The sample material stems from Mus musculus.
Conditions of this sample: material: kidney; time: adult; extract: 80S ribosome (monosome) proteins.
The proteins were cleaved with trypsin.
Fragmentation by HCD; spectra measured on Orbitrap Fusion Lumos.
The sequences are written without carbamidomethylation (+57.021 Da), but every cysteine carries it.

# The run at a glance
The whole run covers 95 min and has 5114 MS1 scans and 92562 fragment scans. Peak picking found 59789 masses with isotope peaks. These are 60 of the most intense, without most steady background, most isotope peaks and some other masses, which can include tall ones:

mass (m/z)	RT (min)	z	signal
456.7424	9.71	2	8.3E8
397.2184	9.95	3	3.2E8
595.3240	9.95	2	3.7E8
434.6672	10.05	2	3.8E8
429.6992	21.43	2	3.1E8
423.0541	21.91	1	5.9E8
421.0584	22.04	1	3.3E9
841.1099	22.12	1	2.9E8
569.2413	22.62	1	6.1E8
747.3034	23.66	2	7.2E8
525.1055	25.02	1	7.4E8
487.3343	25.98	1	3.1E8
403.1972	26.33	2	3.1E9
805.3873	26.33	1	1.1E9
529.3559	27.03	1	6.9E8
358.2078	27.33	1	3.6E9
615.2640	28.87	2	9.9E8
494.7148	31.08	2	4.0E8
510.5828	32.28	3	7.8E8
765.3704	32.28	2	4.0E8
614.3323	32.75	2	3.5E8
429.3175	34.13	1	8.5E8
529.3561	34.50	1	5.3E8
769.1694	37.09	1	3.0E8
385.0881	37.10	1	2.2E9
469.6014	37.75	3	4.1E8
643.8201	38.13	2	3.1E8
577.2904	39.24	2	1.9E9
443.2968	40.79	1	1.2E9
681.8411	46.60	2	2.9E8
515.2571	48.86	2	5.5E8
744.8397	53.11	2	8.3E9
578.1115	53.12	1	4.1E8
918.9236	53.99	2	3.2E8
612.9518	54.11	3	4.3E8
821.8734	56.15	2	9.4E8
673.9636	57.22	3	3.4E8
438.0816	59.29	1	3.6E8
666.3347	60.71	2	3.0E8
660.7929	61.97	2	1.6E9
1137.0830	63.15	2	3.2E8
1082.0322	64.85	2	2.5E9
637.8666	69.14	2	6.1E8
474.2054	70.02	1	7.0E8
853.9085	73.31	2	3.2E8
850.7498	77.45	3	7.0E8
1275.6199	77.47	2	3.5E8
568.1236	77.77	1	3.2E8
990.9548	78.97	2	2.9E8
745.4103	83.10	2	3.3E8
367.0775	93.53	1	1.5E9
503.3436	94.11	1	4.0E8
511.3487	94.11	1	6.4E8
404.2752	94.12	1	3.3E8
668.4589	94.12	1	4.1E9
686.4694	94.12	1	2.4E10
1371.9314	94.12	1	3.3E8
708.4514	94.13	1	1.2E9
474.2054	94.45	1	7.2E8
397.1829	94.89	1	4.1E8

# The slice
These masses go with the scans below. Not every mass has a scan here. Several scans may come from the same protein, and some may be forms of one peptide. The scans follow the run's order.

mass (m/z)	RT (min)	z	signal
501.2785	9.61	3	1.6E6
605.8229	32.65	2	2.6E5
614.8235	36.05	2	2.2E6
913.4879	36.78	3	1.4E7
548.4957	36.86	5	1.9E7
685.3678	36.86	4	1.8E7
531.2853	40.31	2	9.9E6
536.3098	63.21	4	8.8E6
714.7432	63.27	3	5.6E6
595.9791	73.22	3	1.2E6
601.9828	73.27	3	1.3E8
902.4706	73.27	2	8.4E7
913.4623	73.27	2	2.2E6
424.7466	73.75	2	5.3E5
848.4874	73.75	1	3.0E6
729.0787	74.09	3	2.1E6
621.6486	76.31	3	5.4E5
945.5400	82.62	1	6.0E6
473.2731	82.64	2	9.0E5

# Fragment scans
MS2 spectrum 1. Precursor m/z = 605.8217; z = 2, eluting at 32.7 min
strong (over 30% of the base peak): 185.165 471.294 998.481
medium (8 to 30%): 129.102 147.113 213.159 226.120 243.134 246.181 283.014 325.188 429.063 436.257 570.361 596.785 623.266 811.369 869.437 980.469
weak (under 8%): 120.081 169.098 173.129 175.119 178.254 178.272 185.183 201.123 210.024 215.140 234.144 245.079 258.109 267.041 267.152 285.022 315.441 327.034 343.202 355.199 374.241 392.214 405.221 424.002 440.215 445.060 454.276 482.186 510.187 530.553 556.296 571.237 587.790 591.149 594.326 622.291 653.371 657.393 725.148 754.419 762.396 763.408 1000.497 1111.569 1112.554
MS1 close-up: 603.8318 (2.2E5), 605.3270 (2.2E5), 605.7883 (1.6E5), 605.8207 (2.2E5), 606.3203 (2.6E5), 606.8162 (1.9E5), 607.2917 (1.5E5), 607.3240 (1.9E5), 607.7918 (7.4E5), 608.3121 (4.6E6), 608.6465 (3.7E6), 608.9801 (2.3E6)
Peaks accounted for: y1+ +K 147.113, y2+ +V 246.181, y3+ +Q 374.241, y4+ +P 471.294, y5+ +V 570.361, y6+ +S 657.393, y8+ +DN[Ammonia-loss] 869.437, y9+ +E 998.481, y10+ +L 1111.569, b2+ +VL 213.159, y1-H2O+ 129.102, y9-H2O+ 980.469, b6-H2O+ 623.266, a2+ 185.165, internal-LE-CO 215.140, internal-PQ 226.120, internal-LE 243.134, internal-ED 245.079, internal-VPQ 325.188
Best candidate: VLEDN[Ammonia-loss]SVPQVK, probability 0.75; something else, probability 0.25
Protein: Pyruvate dehydrogenase E1 component subunit beta, mitochondrial (Pdhb, Q9D051), if the peptide is right

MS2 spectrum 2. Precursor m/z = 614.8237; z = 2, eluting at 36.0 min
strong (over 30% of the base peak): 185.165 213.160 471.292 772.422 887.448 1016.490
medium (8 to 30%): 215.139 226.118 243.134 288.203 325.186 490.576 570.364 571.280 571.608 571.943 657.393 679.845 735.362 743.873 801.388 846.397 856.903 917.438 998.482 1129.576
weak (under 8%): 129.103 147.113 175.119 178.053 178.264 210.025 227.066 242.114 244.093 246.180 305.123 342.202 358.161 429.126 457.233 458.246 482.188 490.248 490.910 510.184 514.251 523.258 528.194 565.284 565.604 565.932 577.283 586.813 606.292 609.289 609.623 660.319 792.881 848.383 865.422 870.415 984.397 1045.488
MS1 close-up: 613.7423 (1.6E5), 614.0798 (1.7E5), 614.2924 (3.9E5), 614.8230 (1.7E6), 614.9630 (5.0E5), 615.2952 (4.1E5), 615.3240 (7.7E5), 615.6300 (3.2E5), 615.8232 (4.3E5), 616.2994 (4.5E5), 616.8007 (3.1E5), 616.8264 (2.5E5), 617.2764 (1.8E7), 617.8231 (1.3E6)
Peaks accounted for: y1+ +K 147.113, y2+ +V 246.180, y4+ +PQ 471.292, y5+ +V 570.364, y6+ +S 657.393, y7+ +N[Deamidated] 772.422, y8+ +D 887.448, y9+ +E 1016.490, y10+ +L 1129.576, b2+ +VL 213.160, b3+ +E 342.202, b4+ +D 457.233, y1-H2O+ 129.103, y8-NH3+ 870.415, y9-H2O+ 998.482, a2+ 185.165, internal-LE-CO 215.139, internal-PQ 226.118, internal-LE 243.134, internal-VPQ 325.186, internal-LED 358.161
Best candidate: VLEDN[Deamidated]SVPQVK, probability 0.99
Protein: Pyruvate dehydrogenase E1 component subunit beta, mitochondrial (Pdhb, Q9D051)

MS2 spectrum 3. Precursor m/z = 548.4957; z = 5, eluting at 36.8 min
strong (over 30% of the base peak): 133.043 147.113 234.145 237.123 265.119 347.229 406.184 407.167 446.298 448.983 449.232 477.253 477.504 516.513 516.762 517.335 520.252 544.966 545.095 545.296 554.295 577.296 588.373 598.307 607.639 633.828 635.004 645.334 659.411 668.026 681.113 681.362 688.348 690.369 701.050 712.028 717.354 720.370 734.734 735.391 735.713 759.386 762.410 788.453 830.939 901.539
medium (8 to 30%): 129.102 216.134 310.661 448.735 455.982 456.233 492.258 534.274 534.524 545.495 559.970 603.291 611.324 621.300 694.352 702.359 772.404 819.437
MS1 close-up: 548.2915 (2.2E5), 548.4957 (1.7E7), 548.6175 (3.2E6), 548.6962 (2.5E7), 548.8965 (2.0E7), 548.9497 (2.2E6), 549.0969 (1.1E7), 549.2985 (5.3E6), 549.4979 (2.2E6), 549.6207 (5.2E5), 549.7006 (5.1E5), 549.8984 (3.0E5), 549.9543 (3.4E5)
Peaks accounted for: y1+ +K 147.113, y2+ +S 234.145, y3+ +L 347.229, y4+ +V 446.298, y5+ +A 517.335, y6+ +A 588.373, y7+ +A 659.411, y8+ +E 788.453, y9+ +L 901.539, y17+++ 611.324, y18+++ +A 635.004, y19+++ +V 668.026, y20+++ +V 701.050, y21+++ +T 734.734, b16+++ 559.970, y1-H2O+ 129.102, y2-H2O+ 216.134, b4-H2O+ 406.184, b4-NH3+ 407.167, b5-NH3+ 520.252, b6-NH3+ 621.300, b6-H2O++ 310.661, b7-NH3+ 720.370, b8-NH3+ 819.437, b15-NH3++ 762.410, b16-NH3++ 830.939, prec-NH3^5 545.095, imm. C(cam) 133.043, prec-NH3^5 M+1 545.296, prec-NH3^5 M+2 545.495
Best candidate: QGTHITVVAHSRPVGHCLEAAAVLSK, probability 0.99
Protein: Pyruvate dehydrogenase E1 component subunit beta, mitochondrial (Pdhb, Q9D051)

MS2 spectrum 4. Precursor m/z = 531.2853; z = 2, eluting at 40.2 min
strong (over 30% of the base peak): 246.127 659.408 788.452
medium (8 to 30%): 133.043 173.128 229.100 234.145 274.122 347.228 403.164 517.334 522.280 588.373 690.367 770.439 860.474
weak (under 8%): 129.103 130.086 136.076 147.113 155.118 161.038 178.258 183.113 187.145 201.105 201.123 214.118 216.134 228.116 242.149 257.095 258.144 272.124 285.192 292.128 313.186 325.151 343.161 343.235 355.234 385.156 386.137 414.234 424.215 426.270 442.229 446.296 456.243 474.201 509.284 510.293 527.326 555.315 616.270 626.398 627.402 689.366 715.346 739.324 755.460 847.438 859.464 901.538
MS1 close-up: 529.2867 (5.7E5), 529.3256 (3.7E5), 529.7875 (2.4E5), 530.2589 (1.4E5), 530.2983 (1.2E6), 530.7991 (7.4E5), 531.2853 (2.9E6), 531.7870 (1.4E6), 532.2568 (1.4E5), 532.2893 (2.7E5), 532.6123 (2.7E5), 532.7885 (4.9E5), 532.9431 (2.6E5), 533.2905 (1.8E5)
Compared with scan 3, the neutral mass is about 1676.89 Da lighter. Shared peaks include that scan's y2+, y3+, y4+, y5+, y6+, y7+, y8+ and y9+.
Peaks accounted for: y1+ +K 147.113, y2+ +S 234.145, y3+ +L 347.228, y4+ +V 446.296, y5+ +A 517.334, y6+ +A 588.373, y7+ +A 659.408, y8+ +E 788.452, y9+ +L 901.538, b2+ +CL 274.122, b3+ +E 403.164, b4+ +A 474.201, b6+ +AA 616.270, b7+ +V 715.346, y1-H2O+ 129.103, y1-NH3+ 130.086, y2-H2O+ 216.134, y8-H2O+ 770.439, b3-H2O+ 385.156, a1+ 133.043, a2+ 246.127, prec-H2O++ 522.280, internal-LS-CO 173.128, internal-LS-H2O 183.113, internal-LS 201.123, internal-AAA 214.118, internal-AAV 242.149, internal-EAA 272.124, internal-AAAV 313.186, internal-EAAA 343.161, internal-AAVL 355.234
Best candidate: CLEAAAVLSK, probability 0.99
Protein: Pyruvate dehydrogenase E1 component subunit beta, mitochondrial (Pdhb, Q9D051)

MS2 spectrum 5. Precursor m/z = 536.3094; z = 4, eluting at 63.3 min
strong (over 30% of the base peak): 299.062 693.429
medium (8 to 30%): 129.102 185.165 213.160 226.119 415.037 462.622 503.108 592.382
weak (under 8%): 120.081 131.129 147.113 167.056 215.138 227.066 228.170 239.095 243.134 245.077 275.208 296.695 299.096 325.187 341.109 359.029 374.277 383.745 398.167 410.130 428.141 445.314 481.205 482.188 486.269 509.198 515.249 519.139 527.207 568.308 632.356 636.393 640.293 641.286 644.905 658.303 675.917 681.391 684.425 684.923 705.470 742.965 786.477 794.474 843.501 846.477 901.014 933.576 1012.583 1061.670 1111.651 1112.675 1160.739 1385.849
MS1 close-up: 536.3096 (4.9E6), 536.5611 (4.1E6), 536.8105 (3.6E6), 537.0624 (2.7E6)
Peaks accounted for: y1+ +K 147.113, y2+ +K 275.208, y3+ +V 374.277, y4+ +A 445.314, y5+ +F 592.382, y5++ 296.695, y6+ +I 705.470, y8+ +DI 933.576, y9+ +K 1061.670, y10+ +V 1160.739, y11++ +Q 644.905, y12+ +P 1385.849, y12++ 693.429, y12+++ 462.622, y13++ +V 742.965, y14++ +S 786.477, y15++ +N 843.501, y16++ +D 901.014, b2+ +VL 213.160, b6+ 658.303, y1-H2O+ 129.102, y11-NH3++ 636.393, y12-H2O++ 684.425, y12-NH3++ 684.923, b6-H2O+ 640.293, a2+ 185.165, internal-LE-CO 215.138, internal-PQ 226.119, internal-ED-H2O 227.066, internal-VK 228.170, internal-LE 243.134, internal-ED 245.077, internal-VPQ 325.187, internal-PQVKD 568.308, internal-PQVKDI 681.391, imm. F 120.081
Best candidate: VLEDNSVPQVKDIIFAVKK, probability 0.99
Protein: Pyruvate dehydrogenase E1 component subunit beta, mitochondrial (Pdhb, Q9D051)

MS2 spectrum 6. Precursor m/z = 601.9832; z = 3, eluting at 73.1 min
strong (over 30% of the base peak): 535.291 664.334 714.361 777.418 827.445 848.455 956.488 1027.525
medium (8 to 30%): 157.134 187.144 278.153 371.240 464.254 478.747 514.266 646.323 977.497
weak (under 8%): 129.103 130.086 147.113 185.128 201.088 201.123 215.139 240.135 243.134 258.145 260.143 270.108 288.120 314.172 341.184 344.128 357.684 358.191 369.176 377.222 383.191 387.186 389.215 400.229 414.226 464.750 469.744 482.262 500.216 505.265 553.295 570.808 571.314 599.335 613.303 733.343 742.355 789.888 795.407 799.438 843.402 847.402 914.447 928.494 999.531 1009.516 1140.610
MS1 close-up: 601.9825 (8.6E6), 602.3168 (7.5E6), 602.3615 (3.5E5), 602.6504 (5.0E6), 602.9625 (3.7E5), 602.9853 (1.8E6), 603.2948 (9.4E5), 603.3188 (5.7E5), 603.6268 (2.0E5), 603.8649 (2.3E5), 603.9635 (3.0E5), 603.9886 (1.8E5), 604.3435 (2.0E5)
Peaks accounted for: y1+ +K 147.113, y2+ +M 278.153, y3+ +V 377.222, y4+ +S 464.254, y5+ +A 535.291, y6+ +E 664.334, y7+ +I 777.418, y7++ 389.215, y8+ +A 848.455, y9+ +E 977.497, y14++ 795.407, b2+ +TI 215.139, b3+ +R 371.240, b5+ +PM 599.335, b6+ +D 714.361, b6++ 357.684, b7+ +I 827.445, b7++ 414.226, b8+ +E 956.488, b8++ 478.747, b9+ +A 1027.525, b9++ 514.266, b10+ +I 1140.610, b10++ 570.808, y1-H2O+ 129.103, y1-NH3+ 130.086, y2-H2O+ 260.143, y6-H2O+ 646.323, b8-H2O++ 469.744, b9-H2O+ 1009.516, b9-H2O++ 505.265, a2+ 187.144, a8+ 928.494, a9+ 999.531, internal-AI-CO 157.134, internal-AI 185.128, internal-EA 201.088, internal-ASV-H2O 240.135, internal-IE 243.134, internal-ASV 258.145, internal-EAS-H2O 270.108, internal-EAS 288.120, internal-IEA 314.172, internal-PMD 344.128, internal-EASV 387.186
Best candidate: TIRPMDIEAIEASVMK, probability 0.99
Protein: Pyruvate dehydrogenase E1 component subunit beta, mitochondrial (Pdhb, Q9D051)

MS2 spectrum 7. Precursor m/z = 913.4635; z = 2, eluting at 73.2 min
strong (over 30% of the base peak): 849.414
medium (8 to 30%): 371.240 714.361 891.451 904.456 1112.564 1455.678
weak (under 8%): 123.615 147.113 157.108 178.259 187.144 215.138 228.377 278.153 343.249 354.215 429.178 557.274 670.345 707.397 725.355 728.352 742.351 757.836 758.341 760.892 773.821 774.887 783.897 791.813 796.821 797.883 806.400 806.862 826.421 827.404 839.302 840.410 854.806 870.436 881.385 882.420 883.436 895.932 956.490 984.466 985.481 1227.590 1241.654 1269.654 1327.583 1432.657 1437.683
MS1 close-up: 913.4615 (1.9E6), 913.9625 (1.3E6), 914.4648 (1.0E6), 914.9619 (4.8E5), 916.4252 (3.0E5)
Peaks accounted for: none made
Best candidate: unassigned

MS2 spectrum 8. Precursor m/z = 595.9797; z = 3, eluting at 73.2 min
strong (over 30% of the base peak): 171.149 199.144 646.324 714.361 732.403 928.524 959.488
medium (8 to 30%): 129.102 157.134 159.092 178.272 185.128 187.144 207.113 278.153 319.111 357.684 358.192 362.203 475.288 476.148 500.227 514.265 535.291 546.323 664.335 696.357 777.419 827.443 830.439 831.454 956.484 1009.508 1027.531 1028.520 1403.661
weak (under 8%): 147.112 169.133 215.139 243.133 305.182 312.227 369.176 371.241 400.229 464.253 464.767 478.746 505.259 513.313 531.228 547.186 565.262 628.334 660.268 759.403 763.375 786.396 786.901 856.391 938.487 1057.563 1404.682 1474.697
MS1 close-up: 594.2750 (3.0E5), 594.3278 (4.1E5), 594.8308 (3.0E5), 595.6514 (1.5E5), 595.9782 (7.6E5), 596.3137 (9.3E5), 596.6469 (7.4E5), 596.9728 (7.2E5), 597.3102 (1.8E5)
Compared with scan 6, the neutral mass is about 18.01 Da lighter. Recurring here: that scan's b8+, b8++, b9+, b9++, y1+, y2+, y4+ and y5+. Shifted by that mass, divided by the ion's charge: that scan's y6+ to 646.324, y7+ to 759.403, y8+ to 830.439, y9+ to 959.488, y14++ to 786.396.
Peaks accounted for: y1+ +K 147.112, y2+ +M 278.153, y4+ +SV 464.253, y5+ +A 535.291, y6+ +E[Dehydrated] 646.324, y7+ +I 759.403, y8+ +A 830.439, y9+ +E 959.488, y14++ 786.396, b2+ +TI 215.139, b3+ +R 371.241, b6+ +PMD 714.361, b6++ 357.684, b7+ +I 827.443, b8+ +E 956.484, b8++ 478.746, b9+ +A 1027.531, b9++ 514.265, y1-H2O+ 129.102, b6-H2O+ 696.357, b8-H2O+ 938.487, b9-H2O+ 1009.508, b9-H2O++ 505.259, a2+ 187.144, internal-AI-CO 157.134, internal-AI 185.128, internal-IE 243.133, internal-E[Dehydrated]ASV 369.176, internal-RPMD 500.227, y14++ M+1 786.901
Best candidate: TIRPMDIEAIE[Dehydrated]ASVMK, probability 0.55; something else, probability 0.45
Protein: Pyruvate dehydrogenase E1 component subunit beta, mitochondrial (Pdhb, Q9D051), if the peptide is right

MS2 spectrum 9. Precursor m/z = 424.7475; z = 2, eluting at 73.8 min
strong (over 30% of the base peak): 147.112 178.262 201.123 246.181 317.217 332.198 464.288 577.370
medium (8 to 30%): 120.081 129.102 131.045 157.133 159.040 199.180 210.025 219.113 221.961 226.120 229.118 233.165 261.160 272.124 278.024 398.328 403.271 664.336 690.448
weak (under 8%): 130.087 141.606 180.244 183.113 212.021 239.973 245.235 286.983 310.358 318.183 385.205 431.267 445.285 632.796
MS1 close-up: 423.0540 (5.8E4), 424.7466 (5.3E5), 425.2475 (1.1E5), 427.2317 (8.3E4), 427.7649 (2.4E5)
Peaks accounted for: y1+ +K 147.112, y2+ +V 246.181, y3+ +A 317.217, y4+ +F 464.288, y5+ +I 577.370, y6+ +I 690.448, b1+ +[Carbamyl]-D 159.040, b2+ +I 272.124, b3+ +I 385.205, y1-H2O+ 129.102, y1-NH3+ 130.087, a1+ 131.045, internal-FA 219.113, internal-IF-CO 233.165, internal-IF 261.160, internal-FAV 318.183, internal-IFA 332.198, internal-IFAV 431.267, imm. F 120.081
Best candidate: [Carbamyl]-DIIFAVK, probability 0.90
Protein: Pyruvate dehydrogenase E1 component subunit beta, mitochondrial (Pdhb, Q9D051)

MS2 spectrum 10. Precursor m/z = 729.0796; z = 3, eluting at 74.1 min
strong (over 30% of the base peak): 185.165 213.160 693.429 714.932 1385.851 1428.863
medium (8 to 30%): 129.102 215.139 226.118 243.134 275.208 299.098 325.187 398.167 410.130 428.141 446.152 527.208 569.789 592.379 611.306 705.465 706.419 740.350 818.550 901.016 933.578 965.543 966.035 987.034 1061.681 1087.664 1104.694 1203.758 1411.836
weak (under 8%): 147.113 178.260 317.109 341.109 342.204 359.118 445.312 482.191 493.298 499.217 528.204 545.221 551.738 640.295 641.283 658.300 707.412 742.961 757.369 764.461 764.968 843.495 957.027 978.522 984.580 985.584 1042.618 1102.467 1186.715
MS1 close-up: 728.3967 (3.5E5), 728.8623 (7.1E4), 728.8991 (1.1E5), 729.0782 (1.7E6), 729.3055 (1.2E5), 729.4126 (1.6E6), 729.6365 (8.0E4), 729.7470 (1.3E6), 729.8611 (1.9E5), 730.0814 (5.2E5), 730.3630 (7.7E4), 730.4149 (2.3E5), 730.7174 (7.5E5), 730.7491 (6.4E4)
Compared with scan 5, this peptide measures about 43.01 Da heavier. Shared peaks include that scan's b2+, b6+, y1+, y2+, y4+, y5+, y6+ and y8+. Moved by the same mass, divided by the ion's charge: scan 5's y9+ to 1104.694, y10+ to 1203.758, y12+ to 1428.863, y12++ to 714.932, y13++ to 764.461.
Peaks accounted for: y1+ +K 147.113, y2+ +K 275.208, y4+ +AV 445.312, y5+ +F 592.379, y6+ +I 705.465, y7+ +I 818.550, y8+ +D 933.578, y9+ +K[Carbamyl] 1104.694, y10+ +V 1203.758, y12+ +PQ 1428.863, y12++ 714.932, y13++ +V 764.461, y17++ 987.034, b2+ +VL 213.160, b3+ +E 342.204, b6+ +DNS 658.300, b7+ +V 757.369, y1-H2O+ 129.102, y9-NH3+ 1087.664, y10-NH3+ 1186.715, y12-NH3+ 1411.836, y12-NH3++ 706.419, y17-NH3++ 978.522, b6-H2O+ 640.295, b6-NH3+ 641.283, b7-NH3+ 740.350, a2+ 185.165, internal-LE-CO 215.139, internal-PQ 226.118, internal-LE 243.134, internal-DNS-H2O 299.098, internal-DNS 317.109, internal-VPQ 325.187, internal-EDN-H2O 341.109, internal-EDN 359.118, internal-EDNS 446.152, y13++ M+1 764.968
Best candidate: VLEDNSVPQVK[Carbamyl]DIIFAVKK, probability 0.80; something else, probability 0.20
Protein: Pyruvate dehydrogenase E1 component subunit beta, mitochondrial (Pdhb, Q9D051), if the peptide is right

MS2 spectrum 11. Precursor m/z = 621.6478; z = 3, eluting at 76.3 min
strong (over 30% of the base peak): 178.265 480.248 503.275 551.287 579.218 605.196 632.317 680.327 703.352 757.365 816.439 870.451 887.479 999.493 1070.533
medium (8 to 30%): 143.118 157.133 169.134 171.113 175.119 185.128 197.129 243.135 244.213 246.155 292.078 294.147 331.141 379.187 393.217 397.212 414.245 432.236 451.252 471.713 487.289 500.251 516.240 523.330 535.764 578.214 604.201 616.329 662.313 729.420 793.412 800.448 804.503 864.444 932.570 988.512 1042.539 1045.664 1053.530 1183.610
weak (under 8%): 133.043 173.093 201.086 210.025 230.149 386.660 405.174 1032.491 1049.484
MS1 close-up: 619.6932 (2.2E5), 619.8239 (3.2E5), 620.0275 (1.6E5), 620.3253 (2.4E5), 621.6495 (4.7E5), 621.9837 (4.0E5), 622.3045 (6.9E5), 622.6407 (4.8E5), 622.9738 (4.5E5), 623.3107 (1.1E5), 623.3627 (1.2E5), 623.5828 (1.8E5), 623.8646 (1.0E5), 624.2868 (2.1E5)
Peaks accounted for: y2+ +M[Oxidation]K 294.147, y3+ +V 393.217, y4+ +S 480.248, y5+ +A 551.287, y6+ +E 680.327, y7+ +I 793.412, y7++ 397.212, y8+ +A 864.444, b3+ +[Carbamyl]-TIR 414.245, b6+ +PMD 757.365, b6++ 379.187, b7+ +I 870.451, b8+ +E 999.493, b8++ 500.251, b9+ +A 1070.533, b9++ 535.764, b10+ +I 1183.610, y5-CH4SO+ 487.289, y6-CH4SO+ 616.329, y6-H2O+ 662.313, y8-CH4SO+ 800.448, a2+ 230.149, a9+ 1042.539, internal-AI-CO 157.133, internal-EA-CO 173.093, internal-AI 185.128, internal-EA 201.086, internal-IE 243.135
Best candidate: [Carbamyl]-TIRPMDIEAIEASVM[Oxidation]K, probability 0.65; something else, probability 0.35
Protein: Pyruvate dehydrogenase E1 component subunit beta, mitochondrial (Pdhb, Q9D051), if the peptide is right

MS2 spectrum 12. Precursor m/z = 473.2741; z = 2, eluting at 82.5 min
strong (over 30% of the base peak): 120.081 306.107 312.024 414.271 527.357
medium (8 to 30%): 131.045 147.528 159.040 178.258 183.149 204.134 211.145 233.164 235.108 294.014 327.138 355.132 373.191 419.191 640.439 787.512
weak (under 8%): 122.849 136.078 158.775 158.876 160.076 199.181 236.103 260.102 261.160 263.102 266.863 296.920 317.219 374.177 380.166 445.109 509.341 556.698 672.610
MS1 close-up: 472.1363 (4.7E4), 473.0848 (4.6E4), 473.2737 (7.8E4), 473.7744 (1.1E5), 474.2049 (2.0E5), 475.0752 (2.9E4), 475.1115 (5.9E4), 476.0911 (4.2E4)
Peaks accounted for: y2+ +GK 204.134, y3+ +I 317.219, y4+ +P 414.271, y5+ +I 527.357, y6+ +L 640.439, y7+ +F 787.512, b1+ +[Carbamyl]-D 159.040, b2+ +F 306.107, b3+ +L 419.191, a1+ 131.045, internal-IP-CO 183.149, internal-IP 211.145, internal-FL-CO 233.164, internal-FL 261.160, imm. F 120.081
Best candidate: [Carbamyl]-DFLIPIGK, probability 0.85; something else, probability 0.15
Protein: Pyruvate dehydrogenase E1 component subunit beta, mitochondrial (Pdhb, Q9D051)

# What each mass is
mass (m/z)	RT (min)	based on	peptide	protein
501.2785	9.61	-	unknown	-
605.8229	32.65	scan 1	VLEDN[Ammonia-loss]SVPQVK (uncertain)	Pdhb, if the peptide is right
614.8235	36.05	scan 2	VLEDN[Deamidated]SVPQVK	Pdhb
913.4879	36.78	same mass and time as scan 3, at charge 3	QGTHITVVAHSRPVGHCLEAAAVLSK	Pdhb
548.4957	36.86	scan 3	QGTHITVVAHSRPVGHCLEAAAVLSK	Pdhb
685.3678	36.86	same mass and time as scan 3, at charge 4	QGTHITVVAHSRPVGHCLEAAAVLSK	Pdhb
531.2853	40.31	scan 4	CLEAAAVLSK	Pdhb
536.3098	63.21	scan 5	VLEDNSVPQVKDIIFAVKK	Pdhb
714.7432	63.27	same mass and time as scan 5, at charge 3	VLEDNSVPQVKDIIFAVKK	Pdhb
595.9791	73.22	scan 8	TIRPMDIEAIE[Dehydrated]ASVMK (uncertain)	Pdhb, if the peptide is right
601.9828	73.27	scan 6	TIRPMDIEAIEASVMK	Pdhb
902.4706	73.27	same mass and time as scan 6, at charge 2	TIRPMDIEAIEASVMK	Pdhb
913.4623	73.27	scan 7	unknown	-
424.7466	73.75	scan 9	[Carbamyl]-DIIFAVK	Pdhb
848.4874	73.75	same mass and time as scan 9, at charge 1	[Carbamyl]-DIIFAVK	Pdhb
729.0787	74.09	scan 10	VLEDNSVPQVK[Carbamyl]DIIFAVKK (uncertain)	Pdhb, if the peptide is right
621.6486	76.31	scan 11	[Carbamyl]-TIRPMDIEAIEASVM[Oxidation]K (uncertain)	Pdhb, if the peptide is right
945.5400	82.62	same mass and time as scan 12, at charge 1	[Carbamyl]-DFLIPIGK	Pdhb
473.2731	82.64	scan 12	[Carbamyl]-DFLIPIGK	Pdhb

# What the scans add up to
- Scans 2, 3, 4, 5, 6, 9 and 12: 7 peptides of Pyruvate dehydrogenase E1 component subunit beta, mitochondrial (Pdhb, Q9D051). These scans cover residues 220-227, 233-258, 270-285 and 337-355 of its 359 residues. Scans 1, 8, 10 and 11 may belong here too.